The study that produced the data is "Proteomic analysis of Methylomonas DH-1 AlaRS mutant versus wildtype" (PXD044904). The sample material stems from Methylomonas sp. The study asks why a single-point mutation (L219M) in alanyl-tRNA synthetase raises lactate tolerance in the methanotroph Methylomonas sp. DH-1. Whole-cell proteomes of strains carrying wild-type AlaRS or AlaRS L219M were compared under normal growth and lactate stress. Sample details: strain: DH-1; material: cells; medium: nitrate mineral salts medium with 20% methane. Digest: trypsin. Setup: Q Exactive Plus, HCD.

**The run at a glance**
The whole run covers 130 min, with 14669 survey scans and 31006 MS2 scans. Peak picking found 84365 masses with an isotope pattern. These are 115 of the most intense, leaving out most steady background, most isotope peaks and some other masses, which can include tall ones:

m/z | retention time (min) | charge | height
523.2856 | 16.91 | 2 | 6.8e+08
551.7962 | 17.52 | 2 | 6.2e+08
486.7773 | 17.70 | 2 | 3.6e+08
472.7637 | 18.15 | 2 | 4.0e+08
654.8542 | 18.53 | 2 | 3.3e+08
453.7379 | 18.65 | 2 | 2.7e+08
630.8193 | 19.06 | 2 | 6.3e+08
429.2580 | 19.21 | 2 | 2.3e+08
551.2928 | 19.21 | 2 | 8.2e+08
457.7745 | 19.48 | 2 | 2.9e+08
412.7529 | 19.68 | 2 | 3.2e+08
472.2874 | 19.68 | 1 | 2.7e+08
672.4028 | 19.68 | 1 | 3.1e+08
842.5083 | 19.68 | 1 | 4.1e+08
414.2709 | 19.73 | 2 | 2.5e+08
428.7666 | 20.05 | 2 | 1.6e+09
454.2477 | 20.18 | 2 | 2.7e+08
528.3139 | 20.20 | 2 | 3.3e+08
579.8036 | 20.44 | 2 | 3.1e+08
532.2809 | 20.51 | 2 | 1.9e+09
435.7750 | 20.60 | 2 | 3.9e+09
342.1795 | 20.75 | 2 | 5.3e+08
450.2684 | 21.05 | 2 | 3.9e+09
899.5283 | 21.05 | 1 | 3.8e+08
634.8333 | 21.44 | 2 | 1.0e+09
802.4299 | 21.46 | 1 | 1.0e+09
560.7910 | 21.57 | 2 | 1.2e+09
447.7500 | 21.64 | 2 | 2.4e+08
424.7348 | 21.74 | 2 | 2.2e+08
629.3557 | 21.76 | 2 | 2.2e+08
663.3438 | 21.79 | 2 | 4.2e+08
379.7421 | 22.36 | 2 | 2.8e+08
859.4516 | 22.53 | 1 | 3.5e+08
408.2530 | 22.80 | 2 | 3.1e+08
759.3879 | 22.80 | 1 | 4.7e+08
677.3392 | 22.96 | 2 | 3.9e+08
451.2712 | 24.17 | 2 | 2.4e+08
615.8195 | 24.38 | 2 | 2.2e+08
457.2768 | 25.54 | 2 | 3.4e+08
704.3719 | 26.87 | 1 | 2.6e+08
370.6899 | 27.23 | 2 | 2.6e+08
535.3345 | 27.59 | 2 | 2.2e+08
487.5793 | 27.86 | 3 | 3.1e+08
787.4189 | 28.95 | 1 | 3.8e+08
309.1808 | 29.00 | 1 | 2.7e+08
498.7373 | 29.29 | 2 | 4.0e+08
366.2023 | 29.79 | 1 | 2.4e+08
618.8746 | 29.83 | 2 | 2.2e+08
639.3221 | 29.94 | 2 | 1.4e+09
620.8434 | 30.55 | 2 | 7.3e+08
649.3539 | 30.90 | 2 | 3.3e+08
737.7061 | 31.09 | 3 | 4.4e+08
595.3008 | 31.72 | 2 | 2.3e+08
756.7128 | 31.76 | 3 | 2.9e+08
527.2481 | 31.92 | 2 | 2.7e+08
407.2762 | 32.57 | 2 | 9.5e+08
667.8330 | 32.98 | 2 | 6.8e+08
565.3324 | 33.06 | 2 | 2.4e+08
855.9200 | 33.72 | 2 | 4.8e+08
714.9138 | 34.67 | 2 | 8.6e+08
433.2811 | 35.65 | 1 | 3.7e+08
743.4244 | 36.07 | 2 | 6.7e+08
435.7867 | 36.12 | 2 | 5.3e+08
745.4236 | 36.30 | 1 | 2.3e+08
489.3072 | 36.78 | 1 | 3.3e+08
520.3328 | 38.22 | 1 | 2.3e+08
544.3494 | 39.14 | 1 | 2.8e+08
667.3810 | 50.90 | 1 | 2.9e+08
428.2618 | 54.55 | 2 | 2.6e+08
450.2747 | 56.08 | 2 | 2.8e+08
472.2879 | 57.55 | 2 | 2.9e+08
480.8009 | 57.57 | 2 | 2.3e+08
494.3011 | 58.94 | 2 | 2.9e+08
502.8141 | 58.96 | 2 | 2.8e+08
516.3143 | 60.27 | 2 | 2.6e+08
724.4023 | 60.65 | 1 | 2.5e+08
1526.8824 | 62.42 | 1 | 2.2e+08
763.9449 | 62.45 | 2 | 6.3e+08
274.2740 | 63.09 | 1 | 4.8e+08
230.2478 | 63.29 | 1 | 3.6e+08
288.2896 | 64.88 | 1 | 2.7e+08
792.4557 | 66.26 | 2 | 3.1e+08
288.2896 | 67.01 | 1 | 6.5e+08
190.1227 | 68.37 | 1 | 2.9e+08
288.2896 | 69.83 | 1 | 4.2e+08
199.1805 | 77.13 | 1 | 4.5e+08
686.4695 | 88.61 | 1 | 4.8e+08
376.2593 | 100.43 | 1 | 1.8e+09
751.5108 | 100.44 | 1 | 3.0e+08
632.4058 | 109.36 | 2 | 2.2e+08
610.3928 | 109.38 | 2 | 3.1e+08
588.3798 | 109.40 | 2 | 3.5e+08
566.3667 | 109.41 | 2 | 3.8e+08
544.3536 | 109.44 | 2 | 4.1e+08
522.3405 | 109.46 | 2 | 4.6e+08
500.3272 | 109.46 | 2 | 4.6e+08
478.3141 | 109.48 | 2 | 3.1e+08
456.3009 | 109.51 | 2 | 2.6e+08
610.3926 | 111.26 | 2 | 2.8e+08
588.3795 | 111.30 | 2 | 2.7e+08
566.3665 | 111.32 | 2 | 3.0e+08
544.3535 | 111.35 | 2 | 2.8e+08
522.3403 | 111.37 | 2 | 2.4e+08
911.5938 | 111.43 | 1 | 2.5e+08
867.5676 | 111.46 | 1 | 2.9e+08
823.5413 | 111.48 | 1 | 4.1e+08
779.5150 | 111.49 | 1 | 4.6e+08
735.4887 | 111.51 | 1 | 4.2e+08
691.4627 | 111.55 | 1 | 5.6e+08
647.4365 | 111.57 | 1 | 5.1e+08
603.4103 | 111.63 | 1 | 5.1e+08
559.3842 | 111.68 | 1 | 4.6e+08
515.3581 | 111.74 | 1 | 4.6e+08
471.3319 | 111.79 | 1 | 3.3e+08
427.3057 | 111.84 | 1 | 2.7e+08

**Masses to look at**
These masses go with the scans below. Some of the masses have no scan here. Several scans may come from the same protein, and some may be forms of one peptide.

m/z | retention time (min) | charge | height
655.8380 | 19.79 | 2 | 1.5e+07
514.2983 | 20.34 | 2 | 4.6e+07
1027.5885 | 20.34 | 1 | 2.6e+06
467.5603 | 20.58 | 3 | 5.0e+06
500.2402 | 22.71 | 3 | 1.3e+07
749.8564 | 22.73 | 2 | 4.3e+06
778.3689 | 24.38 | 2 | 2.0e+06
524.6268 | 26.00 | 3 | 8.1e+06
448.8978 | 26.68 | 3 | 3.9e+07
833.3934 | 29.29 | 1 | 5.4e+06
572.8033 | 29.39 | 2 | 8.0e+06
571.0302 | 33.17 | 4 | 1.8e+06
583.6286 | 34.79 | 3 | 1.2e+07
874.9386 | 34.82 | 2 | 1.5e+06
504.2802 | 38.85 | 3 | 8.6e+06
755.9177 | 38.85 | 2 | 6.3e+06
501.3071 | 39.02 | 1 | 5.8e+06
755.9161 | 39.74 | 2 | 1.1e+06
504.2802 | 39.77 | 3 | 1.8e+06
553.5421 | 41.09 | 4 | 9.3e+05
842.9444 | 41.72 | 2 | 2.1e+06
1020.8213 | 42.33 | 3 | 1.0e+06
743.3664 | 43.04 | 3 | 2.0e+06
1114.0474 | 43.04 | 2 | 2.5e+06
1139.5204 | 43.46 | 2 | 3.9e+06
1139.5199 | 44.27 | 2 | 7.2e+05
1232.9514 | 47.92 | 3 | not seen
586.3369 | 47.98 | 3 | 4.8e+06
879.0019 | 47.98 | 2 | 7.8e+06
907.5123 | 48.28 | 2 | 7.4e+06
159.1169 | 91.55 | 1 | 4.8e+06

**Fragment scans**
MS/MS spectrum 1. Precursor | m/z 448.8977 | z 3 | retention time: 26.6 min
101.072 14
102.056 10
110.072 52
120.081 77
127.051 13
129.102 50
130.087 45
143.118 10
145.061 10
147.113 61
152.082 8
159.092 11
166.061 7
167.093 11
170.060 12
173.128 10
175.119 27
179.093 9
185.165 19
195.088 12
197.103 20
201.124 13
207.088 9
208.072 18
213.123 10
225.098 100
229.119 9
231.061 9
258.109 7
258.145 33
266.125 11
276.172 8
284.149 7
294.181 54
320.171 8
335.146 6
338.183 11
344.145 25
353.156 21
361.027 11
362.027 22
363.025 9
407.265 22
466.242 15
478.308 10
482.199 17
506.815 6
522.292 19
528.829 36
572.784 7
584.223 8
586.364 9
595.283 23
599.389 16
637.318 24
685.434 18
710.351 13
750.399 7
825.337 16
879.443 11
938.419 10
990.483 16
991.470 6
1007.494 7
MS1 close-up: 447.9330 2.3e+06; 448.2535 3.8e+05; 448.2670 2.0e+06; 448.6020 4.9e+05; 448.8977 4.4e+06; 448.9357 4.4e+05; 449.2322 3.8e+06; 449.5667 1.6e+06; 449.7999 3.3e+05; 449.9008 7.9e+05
Assignments:
- 147.11: y1 +K
- 294.18: y2 +F
- 407.27: y3 +L
- 522.29: y4 +D
- 637.32: y5 +D
- 750.40: y6 +L
- 879.44: y7 +E
- 1007.49: y8 +Q
- 572.78: y9 2+ +H
- 201.12: b2 +IS
- 338.18: b3 +H
- 466.24: b4 +Q
- 595.28: b5 +E
- 938.42: b8 +LDD
- 129.10: y1-H2O
- 130.09: y1-NH3
- 276.17: y2-H2O
- 990.48: y8-NH3
- 320.17: b3-H2O
- 173.13: a2
- 197.10: internal-SH-CO
- 207.09: internal-SH-H2O
- 225.10: internal-SH
- 229.12: internal-LD
- 231.06: internal-DD
- 258.11: internal-QE
- 266.13: internal-HQ
- 335.15: internal-SHQ-H2O
- 344.15: internal-LDD
- 353.16: internal-SHQ
- 482.20: internal-SHQE
- 101.07: immonium Q
- 102.06: immonium E
- 110.07: immonium H
- 120.08: immonium F
Suggested sequence: ISHQELDDLFK (near certain, 99%)
From: Probable phosphoketolase (A1356_13575, A0A291IP25, Methylomonas koyamae)

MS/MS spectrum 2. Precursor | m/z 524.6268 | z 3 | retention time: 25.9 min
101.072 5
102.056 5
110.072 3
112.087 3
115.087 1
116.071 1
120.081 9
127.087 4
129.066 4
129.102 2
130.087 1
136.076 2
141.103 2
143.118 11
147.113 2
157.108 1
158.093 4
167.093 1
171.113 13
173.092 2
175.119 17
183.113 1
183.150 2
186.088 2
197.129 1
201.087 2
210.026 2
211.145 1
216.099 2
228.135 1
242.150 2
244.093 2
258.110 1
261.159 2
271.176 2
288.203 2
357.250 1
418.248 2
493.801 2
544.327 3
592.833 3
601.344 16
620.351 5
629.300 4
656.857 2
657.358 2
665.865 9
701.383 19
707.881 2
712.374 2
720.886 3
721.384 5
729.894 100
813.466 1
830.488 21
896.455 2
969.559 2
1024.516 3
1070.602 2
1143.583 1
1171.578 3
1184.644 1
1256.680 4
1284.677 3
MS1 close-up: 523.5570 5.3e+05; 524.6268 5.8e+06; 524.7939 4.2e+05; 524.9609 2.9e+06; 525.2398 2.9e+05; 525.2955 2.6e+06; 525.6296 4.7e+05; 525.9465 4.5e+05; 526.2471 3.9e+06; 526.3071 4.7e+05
Assignments:
- 175.12: y1 +R
- 288.20: y2 +L
- 620.35: y5 +GQF
- 830.49: y7 +PL
- 493.80: y8 2+ +R
- 544.33: y9 2+ +T
- 601.34: y10 2+ +N
- 665.87: y11 2+ +E
- 701.38: y12 2+ +A
- 729.89: y13 2+ +G
- 171.11: b2 +IG
- 242.15: b3 +A
- 1284.68: b12
- 157.11: y1-H2O
- 158.09: y1-NH3
- 271.18: y2-NH3
- 418.25: y3-NH3
- 813.47: y7-NH3
- 969.56: y8-NH3
- 1070.60: y9-NH3
- 1184.64: y10-NH3
- 592.83: y10-NH3 2+
- 656.86: y11-H2O 2+
- 657.36: y11-NH3 2+
- 720.89: y13-H2O 2+
- 721.38: y13-NH3 2+
- 143.12: a2
- 1256.68: a12
- 129.07: internal-GA
- 173.09: internal-AE-CO
- 183.15: internal-PL-CO
- 186.09: internal-GQ
- 201.09: internal-AE
- 211.15: internal-PL
- 216.10: internal-NT
- 244.09: internal-EN
- 258.11: internal-GAE
- 261.16: internal-FL
- 101.07: immonium Q
- 102.06: immonium E
- 112.09: immonium R-NH3
- 120.08: immonium F
Suggested sequence: IGAENTRPLGQFLR (near certain, 99%)
From: Probable phosphoketolase (A1356_13575, A0A291IP25, Methylomonas koyamae)

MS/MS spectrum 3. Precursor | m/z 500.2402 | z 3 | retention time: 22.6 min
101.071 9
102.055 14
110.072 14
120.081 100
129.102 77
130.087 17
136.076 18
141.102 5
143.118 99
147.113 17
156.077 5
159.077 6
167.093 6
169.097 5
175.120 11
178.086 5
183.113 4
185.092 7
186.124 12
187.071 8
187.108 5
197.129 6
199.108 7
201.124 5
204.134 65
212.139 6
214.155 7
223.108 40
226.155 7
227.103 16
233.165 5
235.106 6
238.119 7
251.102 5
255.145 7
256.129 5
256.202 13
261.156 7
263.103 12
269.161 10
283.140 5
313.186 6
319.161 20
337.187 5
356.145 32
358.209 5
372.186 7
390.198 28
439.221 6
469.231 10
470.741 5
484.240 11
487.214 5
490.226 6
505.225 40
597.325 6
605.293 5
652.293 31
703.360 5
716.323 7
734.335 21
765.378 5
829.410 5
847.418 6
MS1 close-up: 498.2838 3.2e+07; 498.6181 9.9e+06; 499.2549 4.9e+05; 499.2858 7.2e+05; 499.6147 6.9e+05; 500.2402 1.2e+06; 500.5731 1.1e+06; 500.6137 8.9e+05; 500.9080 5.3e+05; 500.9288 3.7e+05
Assignments:
- 147.11: y1 +K
- 204.13: y2 +G
- 319.16: y3 +D
- 390.20: y4 +A
- 505.23: y5 +D
- 652.29: y6 +F
- 765.38: y7 +L
- 251.10: b2 +SY
- 605.29: b5 +KPE
- 734.34: b6 +E
- 847.42: b7 +L
- 129.10: y1-H2O
- 130.09: y1-NH3
- 186.12: y2-H2O
- 187.11: y2-NH3
- 372.19: y4-H2O
- 487.21: y5-H2O
- 716.32: b6-H2O
- 829.41: b7-H2O
- 223.11: a2
- 159.08: internal-DA-CO
- 187.07: internal-DA
- 199.11: internal-PE-CO
- 226.16: internal-KP
- 227.10: internal-PE
- 235.11: internal-FD-CO
- 263.10: internal-FD
- 356.15: internal-PEE
- 469.23: internal-PEEL
- 484.24: internal-KPEE
- 102.06: immonium E
- 120.08: immonium F
- 136.08: immonium Y
Suggested sequence: SYKPEELFDADGK (near certain, 99%)
From: Probable phosphoketolase (A1356_13575, A0A291IP25, Methylomonas koyamae)

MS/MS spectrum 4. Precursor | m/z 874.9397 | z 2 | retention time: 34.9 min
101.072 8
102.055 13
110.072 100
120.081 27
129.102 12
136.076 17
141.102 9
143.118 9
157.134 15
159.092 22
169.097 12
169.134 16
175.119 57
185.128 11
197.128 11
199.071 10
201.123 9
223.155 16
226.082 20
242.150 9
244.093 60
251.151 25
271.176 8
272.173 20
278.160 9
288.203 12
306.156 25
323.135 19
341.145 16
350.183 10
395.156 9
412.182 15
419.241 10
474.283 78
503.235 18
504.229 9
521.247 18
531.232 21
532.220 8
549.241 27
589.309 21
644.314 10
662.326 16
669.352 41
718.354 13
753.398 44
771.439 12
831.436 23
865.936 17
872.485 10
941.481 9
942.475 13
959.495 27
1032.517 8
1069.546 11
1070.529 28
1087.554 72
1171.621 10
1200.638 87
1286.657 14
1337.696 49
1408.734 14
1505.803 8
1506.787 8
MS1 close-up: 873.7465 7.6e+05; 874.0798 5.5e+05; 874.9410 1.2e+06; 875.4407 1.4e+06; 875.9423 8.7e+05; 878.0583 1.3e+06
Assignments:
- 175.12: y1 +R
- 288.20: y2 +L
- 474.28: y3 +W
- 589.31: y4 +D
- 718.35: y5 +E
- 831.44: y6 +L
- 959.50: y7 +Q
- 1087.55: y8 +Q
- 1200.64: y9 +L
- 1337.70: y10 +H
- 669.35: y10 2+
- 1408.73: y11 +A
- 753.40: y12 2+ +P
- 244.09: b2 +EN
- 341.15: b3 +P
- 412.18: b4 +A
- 549.24: b5 +H
- 662.33: b6 +L
- 271.18: y2-NH3
- 941.48: y7-H2O
- 942.48: y7-NH3
- 1069.55: y8-H2O
- 1070.53: y8-NH3
- 226.08: b2-H2O
- 323.14: b3-H2O
- 395.16: b4-NH3
- 531.23: b5-H2O
- 532.22: b5-NH3
- 644.31: b6-H2O
- 102.06: a1
- 521.25: a5
- 865.94: parent-H2O 2+
- 141.10: internal-PA-CO
- 169.10: internal-PA
- 223.16: internal-HL-CO
- 242.15: internal-LQ
- 251.15: internal-HL
- 306.16: internal-PAH
- 419.24: internal-PAHL
- 101.07: immonium Q
- 110.07: immonium H
- 159.09: immonium W
Suggested sequence: ENPAHLQQLEDWLR (near certain, 99%)
From: Probable phosphoketolase (A1356_13575, A0A291IP25, Methylomonas koyamae)

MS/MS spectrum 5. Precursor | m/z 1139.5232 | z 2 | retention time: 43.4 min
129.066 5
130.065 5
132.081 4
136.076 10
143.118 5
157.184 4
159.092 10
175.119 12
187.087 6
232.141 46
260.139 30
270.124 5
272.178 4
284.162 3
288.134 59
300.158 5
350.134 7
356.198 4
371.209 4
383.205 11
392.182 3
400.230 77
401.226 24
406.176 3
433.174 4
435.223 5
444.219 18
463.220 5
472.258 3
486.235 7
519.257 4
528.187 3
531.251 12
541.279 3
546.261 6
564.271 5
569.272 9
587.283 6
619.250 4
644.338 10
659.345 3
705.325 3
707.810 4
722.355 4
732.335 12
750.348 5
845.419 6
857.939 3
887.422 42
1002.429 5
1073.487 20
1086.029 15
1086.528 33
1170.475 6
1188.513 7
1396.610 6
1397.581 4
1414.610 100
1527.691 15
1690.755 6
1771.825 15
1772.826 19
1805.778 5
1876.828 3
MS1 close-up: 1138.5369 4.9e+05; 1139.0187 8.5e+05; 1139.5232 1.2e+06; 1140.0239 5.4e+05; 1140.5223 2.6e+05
Assignments:
- 175.12: y1 +R
- 232.14: y2 +G
- 444.22: y4 +PD
- 531.25: y5 +S
- 644.34: y6 +L
- 887.42: y9 +GGE
- 1073.49: y11 +AD
- 1188.51: y12 +D
- 1414.61: y14 +PE
- 707.81: y14 2+
- 1527.69: y15 +L
- 1690.76: y16 +Y
- 1805.78: y17 +D
- 1876.83: y18 +A
- 288.13: b2 +TW
- 472.26: b4 +LA
- 587.28: b5 +D
- 750.35: b6 +Y
- 1396.61: y14-H2O
- 1397.58: y14-NH3
- 270.12: b2-H2O
- 383.21: b3-H2O
- 569.27: b5-H2O
- 732.34: b6-H2O
- 845.42: b7-H2O
- 260.14: a2
- 722.36: a6
- 300.16: internal-LAD
- 350.13: internal-ADY
- 371.21: internal-WLA
- 392.18: internal-DYL
- 463.22: internal-LADY
- 486.24: internal-WLAD
- 136.08: immonium Y
- 159.09: immonium W
Suggested sequence: TWLADYLPEDADGGELSPDGR as its M+1 isotope (near certain, 99%)
From: Probable phosphoketolase (A1356_13575, A0A291IP25, Methylomonas koyamae)

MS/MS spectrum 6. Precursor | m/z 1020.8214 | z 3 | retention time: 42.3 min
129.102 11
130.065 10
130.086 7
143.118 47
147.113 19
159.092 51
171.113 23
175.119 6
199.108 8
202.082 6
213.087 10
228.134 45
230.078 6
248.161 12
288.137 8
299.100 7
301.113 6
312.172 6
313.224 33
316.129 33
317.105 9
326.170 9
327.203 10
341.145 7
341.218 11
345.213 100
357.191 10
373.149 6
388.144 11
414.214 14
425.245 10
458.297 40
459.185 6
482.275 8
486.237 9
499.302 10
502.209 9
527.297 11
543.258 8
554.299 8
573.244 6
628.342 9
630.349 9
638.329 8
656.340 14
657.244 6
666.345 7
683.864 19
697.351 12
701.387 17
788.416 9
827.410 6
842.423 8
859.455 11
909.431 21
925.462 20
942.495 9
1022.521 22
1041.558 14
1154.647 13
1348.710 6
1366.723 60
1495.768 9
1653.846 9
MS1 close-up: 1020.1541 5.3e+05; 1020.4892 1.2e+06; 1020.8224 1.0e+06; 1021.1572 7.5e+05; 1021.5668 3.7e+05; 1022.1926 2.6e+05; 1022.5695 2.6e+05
Assignments:
- 147.11: y1 +K
- 248.16: y2 +T
- 345.21: y3 +P
- 458.30: y4 +I
- 630.35: y6 +GD
- 701.39: y7 +A
- 788.42: y8 +S
- 859.46: y9 +A
- 171.11: b2 +GI
- 228.13: b3 +G
- 341.22: b4 +I
- 527.30: b5 +W
- 656.34: b6 +E
- 842.42: b7 +W
- 129.10: y1-H2O
- 130.09: y1-NH3
- 327.20: y3-H2O
- 942.50: y10-CH4SO
- 1041.56: y11-CH4SO
- 1154.65: y12-CH4SO
- 1366.72: y14-CH4SO
- 1495.77: y15-CH4SO
- 638.33: b6-H2O
- 143.12: a2
- 313.22: a4
- 499.30: a5
- 628.34: a6
- 199.11: internal-PT
- 202.08: internal-SN
- 213.09: internal-PD
- 230.08: internal-ND
- 288.14: internal-WE-CO
- 316.13: internal-WE
- 326.17: internal-VEP
- 357.19: internal-GIW
- 388.14: internal-ASND
- 486.24: internal-GIWE
- 502.21: internal-WEW
- 573.24: internal-WEWA
- 159.09: immonium W
Suggested sequence: GIGIWEWASNDDGVEPDLVM[Oxidation]ASAGDIPTK as its M+1 isotope (very likely, 85%)
From: a variant or close relative of Probable phosphoketolase (A1356_13575, A0A291IP25, Methylomonas koyamae)

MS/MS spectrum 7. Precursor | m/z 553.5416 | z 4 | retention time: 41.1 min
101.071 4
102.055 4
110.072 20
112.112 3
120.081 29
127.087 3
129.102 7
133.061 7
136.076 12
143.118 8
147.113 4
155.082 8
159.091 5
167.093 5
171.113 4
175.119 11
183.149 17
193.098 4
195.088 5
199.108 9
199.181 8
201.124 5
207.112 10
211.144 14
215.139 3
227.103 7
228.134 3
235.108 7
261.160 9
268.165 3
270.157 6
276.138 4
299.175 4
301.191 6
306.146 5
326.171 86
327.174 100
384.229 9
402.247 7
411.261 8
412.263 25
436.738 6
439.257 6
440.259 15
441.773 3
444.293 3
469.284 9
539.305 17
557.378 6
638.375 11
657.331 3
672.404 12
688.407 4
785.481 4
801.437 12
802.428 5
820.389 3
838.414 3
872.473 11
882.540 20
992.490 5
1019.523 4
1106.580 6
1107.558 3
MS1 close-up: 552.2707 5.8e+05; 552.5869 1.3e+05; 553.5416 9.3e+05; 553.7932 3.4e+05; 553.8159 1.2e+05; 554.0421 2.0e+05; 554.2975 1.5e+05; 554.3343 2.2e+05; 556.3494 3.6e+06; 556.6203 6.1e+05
Assignments:
- 175.12: y1 +R
- 402.25: y3 +LN
- 539.31: y4 +H
- 270.16: y4 2+
- 638.38: y5 +V
- 801.44: y6 +Y
- 872.47: y7 +A
- 436.74: y7 2+
- 1019.52: y8 +F
- 1106.58: y9 +S
- 838.41: b8
- 992.49: b10 +PG
- 199.18: a2
- 268.17: internal-PGL
- 306.15: internal-SFA
- 110.07: immonium H
- 120.08: immonium F
- 136.08: immonium Y
- 159.09: immonium W
Suggested sequence: LLGHWGSSPGLSFAYVHLNR (near certain, 99%)
From: Probable phosphoketolase (A1356_13575, A0A291IP25, Methylomonas koyamae)

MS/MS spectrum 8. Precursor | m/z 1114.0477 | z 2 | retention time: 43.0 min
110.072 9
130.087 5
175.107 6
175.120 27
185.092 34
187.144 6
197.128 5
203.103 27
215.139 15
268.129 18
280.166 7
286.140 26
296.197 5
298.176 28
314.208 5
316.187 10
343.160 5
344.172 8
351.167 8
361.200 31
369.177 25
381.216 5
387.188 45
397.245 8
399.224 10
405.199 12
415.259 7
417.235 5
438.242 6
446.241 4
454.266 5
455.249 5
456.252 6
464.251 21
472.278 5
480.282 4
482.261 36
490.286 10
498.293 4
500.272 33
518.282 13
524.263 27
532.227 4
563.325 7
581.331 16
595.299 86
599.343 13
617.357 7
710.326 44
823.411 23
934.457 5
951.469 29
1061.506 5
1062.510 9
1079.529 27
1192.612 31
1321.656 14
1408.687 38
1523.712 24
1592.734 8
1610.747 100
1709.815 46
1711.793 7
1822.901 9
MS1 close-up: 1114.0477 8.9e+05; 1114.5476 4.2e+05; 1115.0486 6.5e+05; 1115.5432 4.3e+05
Assignments:
- 175.12: y1 +R
- 361.20: y2 +W
- 524.26: y3 +Y
- 595.30: y4 +A
- 710.33: y5 +D
- 823.41: y6 +I
- 951.47: y7 +Q
- 1079.53: y8 +Q
- 1192.61: y9 +L
- 1321.66: y10 +E
- 1408.69: y11 +S
- 1523.71: y12 +D
- 1610.75: y13 +S
- 1709.82: y14 +V
- 1822.90: y15 +L
- 203.10: b2 +TT
- 405.20: b4 +TT
- 518.28: b5 +L
- 617.36: b6 +V
- 344.17: y2-NH3
- 1062.51: y8-NH3
- 1592.73: y13-H2O
- 185.09: b2-H2O
- 286.14: b3-H2O
- 387.19: b4-H2O
- 500.27: b5-H2O
- 599.34: b6-H2O
- 175.11: a2
- 490.29: a5
- 187.14: internal-TL-CO
- 197.13: internal-TL-H2O
- 215.14: internal-TL
- 296.20: internal-TLV-H2O
- 298.18: internal-TTL-H2O
- 314.21: internal-TLV
- 316.19: internal-TTL
- 417.24: internal-TTTL
Suggested sequence: TTTTLVSDSELQQIDAYWR (near certain, 99%)
From: Probable phosphoketolase (A1356_13575, A0A291IP25, Methylomonas koyamae)

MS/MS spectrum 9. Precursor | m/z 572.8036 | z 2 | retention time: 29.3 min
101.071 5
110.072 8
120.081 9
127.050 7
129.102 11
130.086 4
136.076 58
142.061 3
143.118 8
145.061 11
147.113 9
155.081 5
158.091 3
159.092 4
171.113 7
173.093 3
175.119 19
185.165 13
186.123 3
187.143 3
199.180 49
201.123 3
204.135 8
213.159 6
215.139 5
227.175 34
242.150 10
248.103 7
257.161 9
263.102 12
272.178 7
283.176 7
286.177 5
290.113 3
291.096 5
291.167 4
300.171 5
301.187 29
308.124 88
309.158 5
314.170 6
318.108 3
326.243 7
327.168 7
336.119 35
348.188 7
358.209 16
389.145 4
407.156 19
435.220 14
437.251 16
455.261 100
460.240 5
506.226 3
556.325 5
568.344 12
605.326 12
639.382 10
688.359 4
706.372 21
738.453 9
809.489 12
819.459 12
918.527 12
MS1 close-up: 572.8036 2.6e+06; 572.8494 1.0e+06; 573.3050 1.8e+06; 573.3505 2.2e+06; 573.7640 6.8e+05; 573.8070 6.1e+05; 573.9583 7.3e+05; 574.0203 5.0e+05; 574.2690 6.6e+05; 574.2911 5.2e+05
Assignments:
- 147.11: y1 +K
- 204.14: y2 +G
- 301.19: y3 +P
- 358.21: y4 +G
- 455.26: y5 +P
- 568.34: y6 +L
- 639.38: y7 +A
- 738.45: y8 +V
- 809.49: y9 +A
- 336.12: b2 +[Carbamidomethyl]-DY
- 407.16: b3 +A
- 506.23: b4 +V
- 129.10: y1-H2O
- 130.09: y1-NH3
- 186.12: y2-H2O
- 283.18: y3-H2O
- 318.11: b2-H2O
- 389.15: b3-H2O
- 145.06: a1
- 308.12: a2
- 143.12: internal-AV-CO
- 155.08: internal-PG
- 171.11: internal-AV
- 242.15: internal-AVA
- 309.16: internal-PGPG
- 136.08: immonium Y
Suggested sequence: [Carbamidomethyl]-DYAVALPGPGK (toss-up, 55%) / D[Carbamidomethyl]YAVALPGPGK (long shot, 15%)
The site of the modification is ambiguous.
From: Probable phosphoketolase (A1356_13575, A0A291IP25, Methylomonas koyamae), if the peptide is right

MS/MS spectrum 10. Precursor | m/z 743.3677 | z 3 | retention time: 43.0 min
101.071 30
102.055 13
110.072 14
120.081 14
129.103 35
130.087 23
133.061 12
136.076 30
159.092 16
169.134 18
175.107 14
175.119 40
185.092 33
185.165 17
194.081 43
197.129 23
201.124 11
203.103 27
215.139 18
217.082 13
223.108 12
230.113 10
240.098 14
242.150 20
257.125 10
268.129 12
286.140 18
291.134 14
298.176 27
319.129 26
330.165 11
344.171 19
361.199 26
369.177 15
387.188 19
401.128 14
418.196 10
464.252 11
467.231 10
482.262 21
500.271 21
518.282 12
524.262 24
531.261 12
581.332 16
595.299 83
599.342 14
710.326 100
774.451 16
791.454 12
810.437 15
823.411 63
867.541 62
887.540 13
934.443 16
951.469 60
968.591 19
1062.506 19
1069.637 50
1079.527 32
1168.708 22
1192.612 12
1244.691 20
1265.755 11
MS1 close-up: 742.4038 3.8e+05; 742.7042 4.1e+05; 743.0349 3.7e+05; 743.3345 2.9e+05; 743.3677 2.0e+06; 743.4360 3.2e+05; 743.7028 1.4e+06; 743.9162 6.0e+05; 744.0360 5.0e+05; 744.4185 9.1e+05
Assignments:
- 175.12: y1 +R
- 361.20: y2 +W
- 524.26: y3 +Y
- 595.30: y4 +A
- 710.33: y5 +D
- 823.41: y6 +I
- 951.47: y7 +Q
- 1079.53: y8 +Q
- 1192.61: y9 +L
- 203.10: b2 +TT
- 518.28: b5 +TTL
- 344.17: y2-NH3
- 934.44: y7-NH3
- 467.23: y7-H2O 2+
- 1062.51: y8-NH3
- 531.26: y8-H2O 2+
- 185.09: b2-H2O
- 286.14: b3-H2O
- 387.19: b4-H2O
- 500.27: b5-H2O
- 599.34: b6-H2O
- 175.11: a2
- 197.13: internal-TL-H2O
- 215.14: internal-TL
- 217.08: internal-SE
- 242.15: internal-LQ
- 257.13: internal-QQ
- 330.17: internal-SEL
- 101.07: immonium Q
- 102.06: immonium E
- 136.08: immonium Y
- 159.09: immonium W
Suggested sequence: TTTTLVSDSELQQIDAYWR as its M+1 isotope (near certain, 99%)
From: Probable phosphoketolase (A1356_13575, A0A291IP25, Methylomonas koyamae)

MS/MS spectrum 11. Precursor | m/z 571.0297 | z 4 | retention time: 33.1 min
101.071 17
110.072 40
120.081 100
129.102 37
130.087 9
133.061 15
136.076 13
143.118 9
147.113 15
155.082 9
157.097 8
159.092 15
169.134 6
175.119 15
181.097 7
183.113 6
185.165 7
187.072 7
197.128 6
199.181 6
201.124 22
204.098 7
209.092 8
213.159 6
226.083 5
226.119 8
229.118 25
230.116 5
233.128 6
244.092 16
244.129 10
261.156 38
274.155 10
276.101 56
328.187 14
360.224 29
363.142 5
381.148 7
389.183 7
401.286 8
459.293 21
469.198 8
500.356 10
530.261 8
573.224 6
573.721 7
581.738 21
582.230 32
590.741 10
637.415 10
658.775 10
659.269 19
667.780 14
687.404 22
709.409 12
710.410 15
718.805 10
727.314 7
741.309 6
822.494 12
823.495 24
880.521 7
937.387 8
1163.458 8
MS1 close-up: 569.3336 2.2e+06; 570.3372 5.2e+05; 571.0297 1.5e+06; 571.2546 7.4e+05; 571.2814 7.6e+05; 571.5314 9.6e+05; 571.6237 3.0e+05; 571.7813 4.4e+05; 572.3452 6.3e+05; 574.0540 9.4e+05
Assignments:
- 147.11: y1 +K
- 261.16: y2 +N
- 360.22: y3 +V
- 459.29: y4 +V
- 687.40: y6 +DL
- 244.09: b2 +QD
- 381.15: b3 +H
- 937.39: b8
- 469.20: b8 2+
- 590.74: b10 2+ +QD
- 667.78: b12 2+ +PG
- 741.31: b13 2+ +F
- 129.10: y1-H2O
- 130.09: y1-NH3
- 244.13: y2-NH3
- 226.08: b2-H2O
- 363.14: b3-H2O
- 1163.46: b10-NH3
- 581.74: b10-H2O 2+
- 582.23: b10-NH3 2+
- 658.78: b12-H2O 2+
- 659.27: b12-NH3 2+
- 101.07: a1
- 155.08: internal-PG
- 185.17: internal-LV-CO
- 201.12: internal-LD-CO
- 213.16: internal-LV
- 229.12: internal-LD
- 328.19: internal-DLV
- 530.26: internal-PGFLD
- 110.07: immonium H
- 120.08: immonium F
Suggested sequence: QDHNGFTHQDPGFLDLVVNK (near certain, 99%)
From: Probable phosphoketolase (A1356_13575, A0A291IP25, Methylomonas koyamae)

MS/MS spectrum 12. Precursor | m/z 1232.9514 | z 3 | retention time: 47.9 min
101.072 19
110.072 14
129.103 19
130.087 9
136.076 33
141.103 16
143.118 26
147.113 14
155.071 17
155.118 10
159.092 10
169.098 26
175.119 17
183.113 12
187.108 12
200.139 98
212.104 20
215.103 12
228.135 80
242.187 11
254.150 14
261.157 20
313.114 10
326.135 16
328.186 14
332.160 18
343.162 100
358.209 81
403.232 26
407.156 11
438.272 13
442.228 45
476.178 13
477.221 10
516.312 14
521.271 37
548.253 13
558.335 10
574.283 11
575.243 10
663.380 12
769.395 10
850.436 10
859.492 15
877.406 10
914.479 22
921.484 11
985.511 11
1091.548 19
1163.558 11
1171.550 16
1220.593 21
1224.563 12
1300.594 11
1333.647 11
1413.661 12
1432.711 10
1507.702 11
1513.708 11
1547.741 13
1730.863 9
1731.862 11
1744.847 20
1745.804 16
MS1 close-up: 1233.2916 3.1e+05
Assignments:
- 147.11: y1 +K
- 261.16: y2 +N
- 358.21: y3 +P
- 521.27: y4 +Y
- 850.44: y7 +SEI
- 1171.55: y10 +GTY
- 1300.59: y11 +E
- 1744.85: y15
- 1091.55: y20 2+
- 407.16: b3 +YDQ
- 129.10: y1-H2O
- 130.09: y1-NH3
- 476.18: b4-H2O
- 575.24: b5-H2O
- 212.10: internal-GPG
- 254.15: internal-PGV
- 332.16: internal-PAY
- 438.27: internal-PGVLA
- 574.28: internal-PAYLE
- 101.07: immonium Q
- 110.07: immonium H
- 136.08: immonium Y
Suggested sequence: YDQSVLFIAGPGHGAPGVLAPAYLEGTYSEIYPNK as its M+2 isotope (very likely, 90%)
From: Probable phosphoketolase (A1356_13575, A0A291IP25, Methylomonas koyamae)

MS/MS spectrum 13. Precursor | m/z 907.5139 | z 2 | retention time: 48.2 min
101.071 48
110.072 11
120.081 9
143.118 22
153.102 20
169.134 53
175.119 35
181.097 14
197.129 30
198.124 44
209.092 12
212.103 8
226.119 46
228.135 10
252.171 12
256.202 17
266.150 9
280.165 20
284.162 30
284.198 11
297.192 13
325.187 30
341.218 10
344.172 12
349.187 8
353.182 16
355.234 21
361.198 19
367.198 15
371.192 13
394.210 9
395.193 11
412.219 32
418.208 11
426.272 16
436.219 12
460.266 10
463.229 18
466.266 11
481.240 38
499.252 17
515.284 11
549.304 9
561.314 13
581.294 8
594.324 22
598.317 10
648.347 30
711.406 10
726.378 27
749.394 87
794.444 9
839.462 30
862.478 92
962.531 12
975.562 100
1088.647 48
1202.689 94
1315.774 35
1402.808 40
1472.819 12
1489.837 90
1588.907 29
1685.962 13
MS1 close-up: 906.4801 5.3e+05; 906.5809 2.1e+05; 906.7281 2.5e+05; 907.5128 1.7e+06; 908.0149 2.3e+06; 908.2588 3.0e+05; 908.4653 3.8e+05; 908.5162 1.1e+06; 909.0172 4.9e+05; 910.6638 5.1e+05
Assignments:
- 175.12: y1 +R
- 361.20: y2 +W
- 460.27: y3 +V
- 561.31: y4 +T
- 648.35: y5 +S
- 749.39: y6 +T
- 862.48: y7 +I
- 975.56: y8 +L
- 1088.65: y9 +L
- 1202.69: y10 +N
- 1315.77: y11 +L
- 1402.81: y12 +S
- 1489.84: y13 +S
- 1588.91: y14 +V
- 1685.96: y15 +P
- 226.12: b2 +[Carbamidomethyl]-AP
- 325.19: b3 +V
- 412.22: b4 +S
- 499.25: b5 +S
- 726.38: b7 +LN
- 839.46: b8 +L
- 344.17: y2-NH3
- 1472.82: y13-NH3
- 394.21: b4-H2O
- 481.24: b5-H2O
- 594.32: b6-H2O
- 101.07: a1
- 198.12: a2
- 297.19: a3
- 169.13: internal-PV-CO
- 197.13: internal-PV
- 228.14: internal-LN
- 266.15: internal-PVS-H2O
- 284.16: internal-PVS
- 341.22: internal-LNL
- 371.19: internal-PVSS
- 598.32: internal-PVSSLN
Suggested sequence: [Carbamidomethyl]-APVSSLNLLITSTVWR (likely, 80%)
From: Probable phosphoketolase (A1356_13575, A0A291IP25, Methylomonas koyamae), if the peptide is right

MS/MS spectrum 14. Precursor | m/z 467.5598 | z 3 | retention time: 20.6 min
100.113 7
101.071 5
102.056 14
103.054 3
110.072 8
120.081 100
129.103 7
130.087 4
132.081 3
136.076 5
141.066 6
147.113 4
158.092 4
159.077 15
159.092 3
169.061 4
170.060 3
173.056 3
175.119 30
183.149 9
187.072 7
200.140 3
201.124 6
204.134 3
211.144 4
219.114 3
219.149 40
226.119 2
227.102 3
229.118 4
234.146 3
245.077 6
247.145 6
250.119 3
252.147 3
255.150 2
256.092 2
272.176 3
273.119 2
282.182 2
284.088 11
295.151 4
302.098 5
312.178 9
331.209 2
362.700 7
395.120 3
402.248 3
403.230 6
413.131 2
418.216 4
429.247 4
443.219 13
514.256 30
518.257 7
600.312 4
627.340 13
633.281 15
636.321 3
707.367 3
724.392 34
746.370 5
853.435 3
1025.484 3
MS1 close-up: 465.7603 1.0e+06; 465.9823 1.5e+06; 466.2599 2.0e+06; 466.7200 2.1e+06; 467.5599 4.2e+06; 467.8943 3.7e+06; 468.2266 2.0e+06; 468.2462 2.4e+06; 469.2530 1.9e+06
Assignments:
- 175.12: y1 +R
- 312.18: y2 +H
- 443.22: y3 +M
- 514.26: y4 +A
- 627.34: y5 +L
- 724.39: y6 +P
- 362.70: y6 2+
- 853.44: y7 +E
- 1025.48: y9 +GD
- 247.15: b2 +FV
- 158.09: y1-NH3
- 295.15: y2-NH3
- 707.37: y6-NH3
- 418.22: y7-H2O 2+
- 219.15: a2
- 159.08: internal-EG-CO
- 169.06: internal-EG-H2O
- 173.06: internal-GD
- 183.15: internal-PL-CO
- 187.07: internal-EG
- 201.12: internal-VE-CO
- 211.14: internal-PL
- 227.10: internal-EP
- 229.12: internal-VE
- 245.08: internal-DE
- 282.18: internal-PLA
- 284.09: internal-EGD-H2O
- 302.10: internal-EGD
- 102.06: immonium E
- 110.07: immonium H
- 120.08: immonium F
Suggested sequence: FVEGDEPLAMHR (near certain, 99%)
From: a variant or close relative of Probable phosphoketolase (A1356_13575, A0A291IP25, Methylomonas koyamae)

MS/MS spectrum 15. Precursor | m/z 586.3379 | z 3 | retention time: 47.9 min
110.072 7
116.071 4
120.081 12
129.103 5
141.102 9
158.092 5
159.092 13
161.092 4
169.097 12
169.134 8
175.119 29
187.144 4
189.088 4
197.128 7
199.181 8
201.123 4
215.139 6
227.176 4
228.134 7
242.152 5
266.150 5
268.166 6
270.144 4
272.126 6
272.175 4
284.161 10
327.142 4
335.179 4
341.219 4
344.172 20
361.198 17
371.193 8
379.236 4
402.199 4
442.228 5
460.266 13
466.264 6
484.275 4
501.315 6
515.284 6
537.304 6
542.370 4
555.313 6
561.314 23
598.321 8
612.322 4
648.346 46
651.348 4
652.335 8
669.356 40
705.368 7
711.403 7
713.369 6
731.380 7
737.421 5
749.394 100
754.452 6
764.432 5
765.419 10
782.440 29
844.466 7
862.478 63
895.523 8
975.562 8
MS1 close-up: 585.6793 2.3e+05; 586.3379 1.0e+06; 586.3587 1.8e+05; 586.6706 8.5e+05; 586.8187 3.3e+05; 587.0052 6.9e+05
Assignments:
- 175.12: y1 +R
- 361.20: y2 +W
- 460.27: y3 +V
- 561.31: y4 +T
- 648.35: y5 +S
- 749.39: y6 +T
- 862.48: y7 +I
- 975.56: y8 +L
- 169.10: b2 +AP
- 268.17: b3 +V
- 442.23: b5 +SS
- 555.31: b6 +L
- 669.36: b7 +N
- 782.44: b8 +L
- 895.52: b9 +L
- 158.09: y1-NH3
- 344.17: y2-NH3
- 731.38: y6-H2O
- 844.47: y7-H2O
- 537.30: b6-H2O
- 651.35: b7-H2O
- 652.34: b7-NH3
- 764.43: b8-H2O
- 765.42: b8-NH3
- 141.10: a2
- 161.09: internal-TS-CO
- 169.13: internal-PV-CO
- 187.14: internal-IT-CO
- 189.09: internal-TS
- 197.13: internal-PV
- 199.18: internal-LL-CO
- 201.12: internal-SL
- 215.14: internal-IT
- 227.18: internal-LL
- 228.13: internal-LN
- 266.15: internal-PVS-H2O
- 284.16: internal-PVS
- 341.22: internal-LNL
- 371.19: internal-PVSS
- 402.20: internal-SSLN
- 484.28: internal-PVSSL
- 598.32: internal-PVSSLN
- 159.09: immonium W
Suggested sequence: APVSSLNLLITSTVWR (near certain, 99%)
From: Probable phosphoketolase (A1356_13575, A0A291IP25, Methylomonas koyamae)

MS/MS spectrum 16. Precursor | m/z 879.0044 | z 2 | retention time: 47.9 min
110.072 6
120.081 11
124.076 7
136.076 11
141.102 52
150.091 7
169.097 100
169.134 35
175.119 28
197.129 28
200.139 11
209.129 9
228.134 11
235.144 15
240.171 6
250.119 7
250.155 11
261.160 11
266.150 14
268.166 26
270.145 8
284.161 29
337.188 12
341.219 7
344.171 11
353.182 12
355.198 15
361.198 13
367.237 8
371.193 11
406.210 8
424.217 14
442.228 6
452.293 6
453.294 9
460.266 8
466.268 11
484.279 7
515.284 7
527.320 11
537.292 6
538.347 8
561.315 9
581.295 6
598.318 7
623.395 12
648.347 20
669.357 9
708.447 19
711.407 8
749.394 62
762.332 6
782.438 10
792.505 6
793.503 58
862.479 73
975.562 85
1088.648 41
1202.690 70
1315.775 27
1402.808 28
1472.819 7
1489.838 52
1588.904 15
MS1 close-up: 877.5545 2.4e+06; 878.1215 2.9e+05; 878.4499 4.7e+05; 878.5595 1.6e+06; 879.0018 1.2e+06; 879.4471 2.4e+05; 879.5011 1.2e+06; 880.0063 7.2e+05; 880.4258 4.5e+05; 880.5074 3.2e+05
Same neutral mass as scan 15, in a different charge state and at about the same time. The peaks in common include that scan's y1, y2, y3, y4, y5, y6, y7 and y8.
Assignments:
- 175.12: y1 +R
- 361.20: y2 +W
- 460.27: y3 +V
- 561.32: y4 +T
- 648.35: y5 +S
- 749.39: y6 +T
- 862.48: y7 +I
- 975.56: y8 +L
- 1088.65: y9 +L
- 1202.69: y10 +N
- 1315.78: y11 +L
- 1402.81: y12 +S
- 1489.84: y13 +S
- 1588.90: y14 +V
- 169.10: b2 +AP
- 268.17: b3 +V
- 355.20: b4 +S
- 442.23: b5 +S
- 669.36: b7 +LN
- 782.44: b8 +L
- 344.17: y2-NH3
- 1472.82: y13-NH3
- 250.16: b3-H2O
- 337.19: b4-H2O
- 424.22: b5-H2O
- 141.10: a2
- 240.17: a3
- 169.13: internal-PV-CO
- 197.13: internal-PV
- 200.14: internal-LN-CO
- 228.13: internal-LN
- 266.15: internal-PVS-H2O
- 284.16: internal-PVS
- 341.22: internal-LNL
- 371.19: internal-PVSS
- 484.28: internal-PVSSL
- 598.32: internal-PVSSLN
Suggested sequence: APVSSLNLLITSTVWR (near certain, 99%)
From: Probable phosphoketolase (A1356_13575, A0A291IP25, Methylomonas koyamae)

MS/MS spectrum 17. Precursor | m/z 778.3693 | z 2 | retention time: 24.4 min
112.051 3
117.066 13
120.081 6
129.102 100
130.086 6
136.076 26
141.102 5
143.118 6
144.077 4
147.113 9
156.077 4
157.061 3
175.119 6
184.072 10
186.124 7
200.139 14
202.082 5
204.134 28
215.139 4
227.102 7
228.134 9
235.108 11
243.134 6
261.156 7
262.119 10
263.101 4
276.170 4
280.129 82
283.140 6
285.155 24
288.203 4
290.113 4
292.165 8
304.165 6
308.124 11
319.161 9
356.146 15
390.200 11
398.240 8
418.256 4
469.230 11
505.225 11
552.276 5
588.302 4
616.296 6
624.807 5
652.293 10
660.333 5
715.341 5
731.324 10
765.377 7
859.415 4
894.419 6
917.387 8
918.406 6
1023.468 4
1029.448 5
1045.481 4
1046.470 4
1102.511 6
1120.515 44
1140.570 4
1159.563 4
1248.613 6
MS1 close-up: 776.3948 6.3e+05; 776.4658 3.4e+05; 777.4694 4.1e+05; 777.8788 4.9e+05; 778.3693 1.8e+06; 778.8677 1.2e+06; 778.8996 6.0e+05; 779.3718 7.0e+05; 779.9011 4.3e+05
Against scan 3, this peptide measures about 57.03 Da heavier. Recurring here: scan 3's y1, y2, y3, y4, y5, y6 and y7. Shifted by that mass: scan 3's b2 to 308.12.
Assignments:
- 147.11: y1 +K
- 204.13: y2 +G
- 319.16: y3 +D
- 390.20: y4 +A
- 505.23: y5 +D
- 652.29: y6 +F
- 765.38: y7 +L
- 894.42: y8 +E
- 1023.47: y9 +E
- 1120.52: y10 +P
- 1248.61: y11 +K
- 624.81: y11 2+
- 308.12: b2 +[Carbamidomethyl]-SY
- 129.10: y1-H2O
- 130.09: y1-NH3
- 186.12: y2-H2O
- 1102.51: y10-H2O
- 616.30: y11-NH3 2+
- 290.11: b2-H2O
- 117.07: a1
- 280.13: a2
- 215.14: internal-EL-CO
- 227.10: internal-PE
- 235.11: internal-FD-CO
- 243.13: internal-EL
- 263.10: internal-FD
- 292.17: internal-YK
- 356.15: internal-PEE
- 469.23: internal-PEEL
- 731.32: internal-PEELFD
- 120.08: immonium F
- 136.08: immonium Y
Suggested sequence: [Carbamidomethyl]-SYKPEELFDADGK (likely, 70%)
From: Probable phosphoketolase (A1356_13575, A0A291IP25, Methylomonas koyamae), if the peptide is right

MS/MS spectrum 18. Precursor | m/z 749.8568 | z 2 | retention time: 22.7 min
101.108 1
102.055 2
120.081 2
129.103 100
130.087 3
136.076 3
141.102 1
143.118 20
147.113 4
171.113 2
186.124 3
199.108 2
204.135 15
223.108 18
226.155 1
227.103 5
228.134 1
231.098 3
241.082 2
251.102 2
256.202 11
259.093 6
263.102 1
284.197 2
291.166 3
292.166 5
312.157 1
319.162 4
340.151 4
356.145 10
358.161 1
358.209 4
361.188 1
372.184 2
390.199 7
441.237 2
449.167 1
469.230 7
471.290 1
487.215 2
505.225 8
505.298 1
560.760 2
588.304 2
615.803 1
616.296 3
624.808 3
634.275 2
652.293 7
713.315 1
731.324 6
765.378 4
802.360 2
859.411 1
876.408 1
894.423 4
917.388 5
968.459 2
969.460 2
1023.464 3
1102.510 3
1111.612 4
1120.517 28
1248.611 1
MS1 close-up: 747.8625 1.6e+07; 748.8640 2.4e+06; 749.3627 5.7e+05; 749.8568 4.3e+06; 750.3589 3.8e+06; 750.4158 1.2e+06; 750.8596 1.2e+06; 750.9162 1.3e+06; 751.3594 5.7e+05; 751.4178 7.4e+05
Same neutral mass as scan 3, in a different charge state and at about the same time. Shared peaks include scan 3's b2, y1, y2, y3, y4, y5, y6 and y7.
Assignments:
- 147.11: y1 +K
- 204.14: y2 +G
- 319.16: y3 +D
- 390.20: y4 +A
- 505.23: y5 +D
- 652.29: y6 +F
- 765.38: y7 +L
- 894.42: y8 +E
- 1023.46: y9 +E
- 1120.52: y10 +P
- 560.76: y10 2+
- 1248.61: y11 +K
- 624.81: y11 2+
- 251.10: b2 +SY
- 129.10: y1-H2O
- 130.09: y1-NH3
- 186.12: y2-H2O
- 372.18: y4-H2O
- 487.22: y5-H2O
- 876.41: y8-H2O
- 1102.51: y10-H2O
- 615.80: y11-H2O 2+
- 616.30: y11-NH3 2+
- 361.19: b3-H2O
- 223.11: a2
- 356.15: internal-PEE
- 449.17: internal-FDAD
- 469.23: internal-PEEL
- 731.32: internal-PEELFD
- 101.11: immonium K
- 102.06: immonium E
- 120.08: immonium F
- 136.08: immonium Y
Suggested sequence: SYKPEELFDADGK (near certain, 99%)
From: Probable phosphoketolase (A1356_13575, A0A291IP25, Methylomonas koyamae)

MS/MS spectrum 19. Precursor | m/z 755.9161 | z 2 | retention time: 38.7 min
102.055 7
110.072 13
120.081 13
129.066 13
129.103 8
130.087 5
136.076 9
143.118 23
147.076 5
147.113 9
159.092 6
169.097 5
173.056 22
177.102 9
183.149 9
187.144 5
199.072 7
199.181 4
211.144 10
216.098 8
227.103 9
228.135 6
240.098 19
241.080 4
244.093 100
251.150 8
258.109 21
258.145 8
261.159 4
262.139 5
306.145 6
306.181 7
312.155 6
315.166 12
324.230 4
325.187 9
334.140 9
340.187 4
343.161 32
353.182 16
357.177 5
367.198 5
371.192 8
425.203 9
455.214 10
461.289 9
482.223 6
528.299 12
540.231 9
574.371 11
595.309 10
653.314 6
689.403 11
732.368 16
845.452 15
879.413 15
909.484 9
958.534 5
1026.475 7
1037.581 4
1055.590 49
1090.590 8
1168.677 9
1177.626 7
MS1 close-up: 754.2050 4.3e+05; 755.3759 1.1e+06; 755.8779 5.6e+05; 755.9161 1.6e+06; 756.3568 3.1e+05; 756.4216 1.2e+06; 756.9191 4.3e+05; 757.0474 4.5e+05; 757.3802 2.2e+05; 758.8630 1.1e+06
Assignments:
- 147.11: y1 +K
- 367.20: y3 +GY
- 482.22: y4 +N[Deamidated]
- 595.31: y5 +L
- 732.37: y6 +H
- 845.45: y7 +L
- 958.53: y8 +I
- 1055.59: y9 +P
- 528.30: y9 2+
- 1168.68: y10 +L
- 173.06: b2 +DG
- 244.09: b3 +A
- 343.16: b4 +V
- 129.10: y1-H2O
- 130.09: y1-NH3
- 216.10: a3
- 315.17: a4
- 129.07: internal-GA
- 183.15: internal-LP-CO
- 211.14: internal-LP
- 228.14: internal-GAV
- 251.15: internal-LH
- 324.23: internal-LPI
- 461.29: internal-PILH
- 574.37: internal-PILHL
- 689.40: internal-PILHLN[Deamidated]
- 110.07: immonium H
- 136.08: immonium Y
Suggested sequence: DGAVLPILHLN[Deamidated]GYK (near certain, 98%)
From: Probable phosphoketolase (A1356_13575, A0A291IP25, Methylomonas koyamae)

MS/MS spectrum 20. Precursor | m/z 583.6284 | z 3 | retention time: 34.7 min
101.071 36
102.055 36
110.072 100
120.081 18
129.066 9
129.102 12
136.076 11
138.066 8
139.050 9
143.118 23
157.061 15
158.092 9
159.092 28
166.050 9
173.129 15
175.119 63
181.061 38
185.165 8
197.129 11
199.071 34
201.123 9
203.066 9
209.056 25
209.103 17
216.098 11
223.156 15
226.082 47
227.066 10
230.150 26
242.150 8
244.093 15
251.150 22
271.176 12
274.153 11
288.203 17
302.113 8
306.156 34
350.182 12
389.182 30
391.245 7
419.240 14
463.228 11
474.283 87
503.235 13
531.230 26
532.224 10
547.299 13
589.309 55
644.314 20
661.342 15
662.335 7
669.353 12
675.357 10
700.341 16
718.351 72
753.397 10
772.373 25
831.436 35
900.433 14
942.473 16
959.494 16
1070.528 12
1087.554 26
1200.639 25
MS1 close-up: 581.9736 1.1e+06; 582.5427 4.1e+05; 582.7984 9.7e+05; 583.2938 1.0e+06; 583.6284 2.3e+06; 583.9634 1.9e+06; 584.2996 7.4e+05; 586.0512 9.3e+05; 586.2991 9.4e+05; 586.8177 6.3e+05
Same neutral mass as scan 4, at another charge and at about the same time. Shared peaks include scan 4's y4, y5, y6, y7, y8, y9, y10 2+ and y12 2+.
Assignments:
- 175.12: y1 +R
- 288.20: y2 +L
- 474.28: y3 +W
- 589.31: y4 +D
- 718.35: y5 +E
- 831.44: y6 +L
- 959.49: y7 +Q
- 1087.55: y8 +Q
- 1200.64: y9 +L
- 669.35: y10 2+ +H
- 753.40: y12 2+ +PA
- 244.09: b2 +EN
- 158.09: y1-NH3
- 271.18: y2-NH3
- 700.34: y5-H2O
- 942.47: y7-NH3
- 1070.53: y8-NH3
- 226.08: b2-H2O
- 227.07: b2-NH3
- 531.23: b5-H2O
- 644.31: b6-H2O
- 772.37: b7-H2O
- 900.43: b8-H2O
- 102.06: a1
- 216.10: a2
- 209.10: internal-AH
- 223.16: internal-HL-CO
- 242.15: internal-LQ
- 251.15: internal-HL
- 302.11: internal-DW
- 306.16: internal-PAH
- 419.24: internal-PAHL
- 547.30: internal-PAHLQ
- 675.36: internal-PAHLQQ
- 101.07: immonium Q
- 110.07: immonium H
- 159.09: immonium W
Suggested sequence: ENPAHLQQLEDWLR (near certain, 99%)
From: Probable phosphoketolase (A1356_13575, A0A291IP25, Methylomonas koyamae)

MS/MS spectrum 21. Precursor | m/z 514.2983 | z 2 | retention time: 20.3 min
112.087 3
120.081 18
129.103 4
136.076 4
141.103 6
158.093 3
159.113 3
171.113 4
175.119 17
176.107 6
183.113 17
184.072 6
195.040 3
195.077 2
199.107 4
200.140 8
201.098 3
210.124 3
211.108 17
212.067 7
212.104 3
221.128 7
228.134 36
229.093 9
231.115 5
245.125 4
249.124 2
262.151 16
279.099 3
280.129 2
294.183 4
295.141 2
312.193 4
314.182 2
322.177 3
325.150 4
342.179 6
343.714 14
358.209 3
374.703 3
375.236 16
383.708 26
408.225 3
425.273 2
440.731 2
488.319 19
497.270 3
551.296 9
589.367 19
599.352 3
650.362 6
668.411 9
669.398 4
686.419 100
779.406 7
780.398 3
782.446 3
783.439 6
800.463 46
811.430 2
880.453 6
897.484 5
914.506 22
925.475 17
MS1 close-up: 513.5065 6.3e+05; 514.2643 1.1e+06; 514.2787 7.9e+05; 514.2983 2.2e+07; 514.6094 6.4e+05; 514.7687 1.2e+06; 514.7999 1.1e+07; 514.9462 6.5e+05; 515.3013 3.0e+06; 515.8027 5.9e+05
Assignments:
- 175.12: y1 +R
- 262.15: y2 +S
- 375.24: y3 +L
- 488.32: y4 +L
- 589.37: y5 +T
- 686.42: y6 +P
- 343.71: y6 2+
- 800.46: y7 +N
- 914.51: y8 +N
- 228.13: b2 +IN
- 342.18: b3 +N
- 158.09: y1-NH3
- 245.13: y2-NH3
- 358.21: y3-NH3
- 668.41: y6-H2O
- 669.40: y6-NH3
- 782.45: y7-H2O
- 783.44: y7-NH3
- 897.48: y8-NH3
- 210.12: b2-H2O
- 211.11: b2-NH3
- 325.15: b3-NH3
- 200.14: a2
- 314.18: a3
- 171.11: internal-PT-CO
- 199.11: internal-PT
- 201.10: internal-NN-CO
- 212.10: internal-NP
- 229.09: internal-NN
- 294.18: internal-PTL-H2O
- 312.19: internal-PTL
- 425.27: internal-PTLL
- 112.09: immonium R-NH3
Suggested sequence: INNPTLLSR (near certain, 99%)
From: Probable phosphoketolase (A1356_13575, A0A291IP25, Methylomonas koyamae)

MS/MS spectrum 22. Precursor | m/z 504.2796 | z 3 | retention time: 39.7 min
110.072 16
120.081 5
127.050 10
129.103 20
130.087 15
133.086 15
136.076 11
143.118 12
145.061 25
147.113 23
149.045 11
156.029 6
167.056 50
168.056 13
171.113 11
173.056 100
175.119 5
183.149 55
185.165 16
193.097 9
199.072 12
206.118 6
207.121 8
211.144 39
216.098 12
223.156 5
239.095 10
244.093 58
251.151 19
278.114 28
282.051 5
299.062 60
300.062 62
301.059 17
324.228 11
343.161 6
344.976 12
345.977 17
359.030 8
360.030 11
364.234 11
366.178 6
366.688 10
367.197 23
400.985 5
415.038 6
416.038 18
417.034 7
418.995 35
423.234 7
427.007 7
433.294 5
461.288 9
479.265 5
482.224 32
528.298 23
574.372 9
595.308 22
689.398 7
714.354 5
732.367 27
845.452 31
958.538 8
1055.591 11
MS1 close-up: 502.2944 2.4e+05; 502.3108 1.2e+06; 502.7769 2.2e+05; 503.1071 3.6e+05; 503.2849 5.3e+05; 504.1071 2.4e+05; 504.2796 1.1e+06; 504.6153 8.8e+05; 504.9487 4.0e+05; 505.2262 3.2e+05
The same neutral mass as scan 19, at another charge. The peaks in common include that scan's y3, y4, y5, y6, y7, y8, y9 and y9 2+.
Assignments:
- 147.11: y1 +K
- 367.20: y3 +GY
- 482.22: y4 +N[Deamidated]
- 595.31: y5 +L
- 732.37: y6 +H
- 366.69: y6 2+
- 845.45: y7 +L
- 423.23: y7 2+
- 958.54: y8 +I
- 1055.59: y9 +P
- 528.30: y9 2+
- 173.06: b2 +DG
- 244.09: b3 +A
- 343.16: b4 +V
- 129.10: y1-H2O
- 130.09: y1-NH3
- 145.06: a2
- 216.10: a3
- 324.23: internal-LPI
- 364.23: internal-ILH
- 366.18: internal-HLN[Deamidated]
- 461.29: internal-PILH
- 479.27: internal-LHLN[Deamidated]
- 574.37: internal-PILHL
- 689.40: internal-PILHLN[Deamidated]
- 110.07: immonium H
- 136.08: immonium Y
Suggested sequence: DGAVLPILHLN[Deamidated]GYK (near certain, 99%)
From: Probable phosphoketolase (A1356_13575, A0A291IP25, Methylomonas koyamae)

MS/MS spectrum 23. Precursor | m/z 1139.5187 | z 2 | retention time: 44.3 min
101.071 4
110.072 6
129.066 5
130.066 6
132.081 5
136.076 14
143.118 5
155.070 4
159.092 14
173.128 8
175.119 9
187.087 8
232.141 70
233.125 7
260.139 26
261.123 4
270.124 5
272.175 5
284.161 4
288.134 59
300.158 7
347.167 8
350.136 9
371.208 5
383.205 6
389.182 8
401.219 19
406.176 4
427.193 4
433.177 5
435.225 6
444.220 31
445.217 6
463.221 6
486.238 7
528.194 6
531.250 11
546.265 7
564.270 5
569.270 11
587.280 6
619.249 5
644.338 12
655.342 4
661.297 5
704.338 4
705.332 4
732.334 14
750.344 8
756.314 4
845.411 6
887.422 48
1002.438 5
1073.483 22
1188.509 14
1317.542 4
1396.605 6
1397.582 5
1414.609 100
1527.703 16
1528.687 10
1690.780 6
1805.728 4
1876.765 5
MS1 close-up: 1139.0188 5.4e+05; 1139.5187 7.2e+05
Assignments:
- 175.12: y1 +R
- 232.14: y2 +G
- 347.17: y3 +D
- 444.22: y4 +P
- 531.25: y5 +S
- 644.34: y6 +L
- 887.42: y9 +GGE
- 1002.44: y10 +D
- 1073.48: y11 +A
- 1188.51: y12 +D
- 1317.54: y13 +E
- 1414.61: y14 +P
- 1527.70: y15 +L
- 1690.78: y16 +Y
- 288.13: b2 +TW
- 401.22: b3 +L
- 587.28: b5 +AD
- 750.34: b6 +Y
- 427.19: y4-NH3
- 1396.61: y14-H2O
- 1397.58: y14-NH3
- 270.12: b2-H2O
- 383.21: b3-H2O
- 569.27: b5-H2O
- 732.33: b6-H2O
- 845.41: b7-H2O
- 260.14: a2
- 300.16: internal-LAD
- 350.14: internal-ADY
- 371.21: internal-WLA
- 463.22: internal-LADY
- 486.24: internal-WLAD
- 528.19: internal-PEDAD
- 136.08: immonium Y
- 159.09: immonium W
Suggested sequence: TWLADYLPEDADGGELSPDGR as its M+1 isotope (near certain, 99%)
From: Probable phosphoketolase (A1356_13575, A0A291IP25, Methylomonas koyamae)

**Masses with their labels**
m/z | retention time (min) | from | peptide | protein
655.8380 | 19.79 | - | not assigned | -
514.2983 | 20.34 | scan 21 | INNPTLLSR | Probable phosphoketolase (A0A291IP25)
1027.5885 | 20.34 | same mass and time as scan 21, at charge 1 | INNPTLLSR | Probable phosphoketolase (A0A291IP25)
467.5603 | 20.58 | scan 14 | FVEGDEPLAMHR | a variant or close relative of Probable phosphoketolase (A0A291IP25)
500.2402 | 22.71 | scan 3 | SYKPEELFDADGK | Probable phosphoketolase (A0A291IP25)
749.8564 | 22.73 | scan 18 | SYKPEELFDADGK | Probable phosphoketolase (A0A291IP25)
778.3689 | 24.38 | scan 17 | [Carbamidomethyl]-SYKPEELFDADGK (uncertain) | Probable phosphoketolase (A0A291IP25), if the peptide is right
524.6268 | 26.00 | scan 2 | IGAENTRPLGQFLR | Probable phosphoketolase (A0A291IP25)
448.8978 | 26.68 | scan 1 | ISHQELDDLFK | Probable phosphoketolase (A0A291IP25)
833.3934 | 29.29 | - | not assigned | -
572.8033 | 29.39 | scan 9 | [Carbamidomethyl]-DYAVALPGPGK (uncertain) | Probable phosphoketolase (A0A291IP25), if the peptide is right
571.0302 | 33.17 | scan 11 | QDHNGFTHQDPGFLDLVVNK | Probable phosphoketolase (A0A291IP25)
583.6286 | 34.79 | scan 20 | ENPAHLQQLEDWLR | Probable phosphoketolase (A0A291IP25)
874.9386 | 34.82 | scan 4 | ENPAHLQQLEDWLR | Probable phosphoketolase (A0A291IP25)
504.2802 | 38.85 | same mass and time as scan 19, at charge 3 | DGAVLPILHLN[Deamidated]GYK | Probable phosphoketolase (A0A291IP25)
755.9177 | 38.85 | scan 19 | DGAVLPILHLN[Deamidated]GYK | Probable phosphoketolase (A0A291IP25)
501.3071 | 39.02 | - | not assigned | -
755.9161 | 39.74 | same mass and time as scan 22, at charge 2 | DGAVLPILHLN[Deamidated]GYK | Probable phosphoketolase (A0A291IP25)
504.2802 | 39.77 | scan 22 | DGAVLPILHLN[Deamidated]GYK | Probable phosphoketolase (A0A291IP25)
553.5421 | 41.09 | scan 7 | LLGHWGSSPGLSFAYVHLNR | Probable phosphoketolase (A0A291IP25)
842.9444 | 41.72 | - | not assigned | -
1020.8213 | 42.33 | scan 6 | GIGIWEWASNDDGVEPDLVM[Oxidation]ASAGDIPTK as its M+1 isotope | a variant or close relative of Probable phosphoketolase (A0A291IP25)
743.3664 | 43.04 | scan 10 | TTTTLVSDSELQQIDAYWR as its M+1 isotope | Probable phosphoketolase (A0A291IP25)
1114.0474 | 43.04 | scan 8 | TTTTLVSDSELQQIDAYWR | Probable phosphoketolase (A0A291IP25)
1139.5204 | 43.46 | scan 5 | TWLADYLPEDADGGELSPDGR as its M+1 isotope | Probable phosphoketolase (A0A291IP25)
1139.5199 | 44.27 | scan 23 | TWLADYLPEDADGGELSPDGR as its M+1 isotope | Probable phosphoketolase (A0A291IP25)
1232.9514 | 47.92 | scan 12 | YDQSVLFIAGPGHGAPGVLAPAYLEGTYSEIYPNK as its M+2 isotope | Probable phosphoketolase (A0A291IP25)
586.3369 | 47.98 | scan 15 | APVSSLNLLITSTVWR | Probable phosphoketolase (A0A291IP25)
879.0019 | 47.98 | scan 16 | APVSSLNLLITSTVWR | Probable phosphoketolase (A0A291IP25)
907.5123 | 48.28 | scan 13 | [Carbamidomethyl]-APVSSLNLLITSTVWR (uncertain) | Probable phosphoketolase (A0A291IP25), if the peptide is right
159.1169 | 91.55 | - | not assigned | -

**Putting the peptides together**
- Scans 1, 2, 3, 4, 5, 6, 7, 8, 10, 11, 12, 14, 15, 16, 18, 19, 20, 21, 22 and 23: 14 peptides of Probable phosphoketolase (A1356_13575, A0A291IP25, Methylomonas koyamae) or of its close relatives. Scans 9, 13 and 17 may belong here too.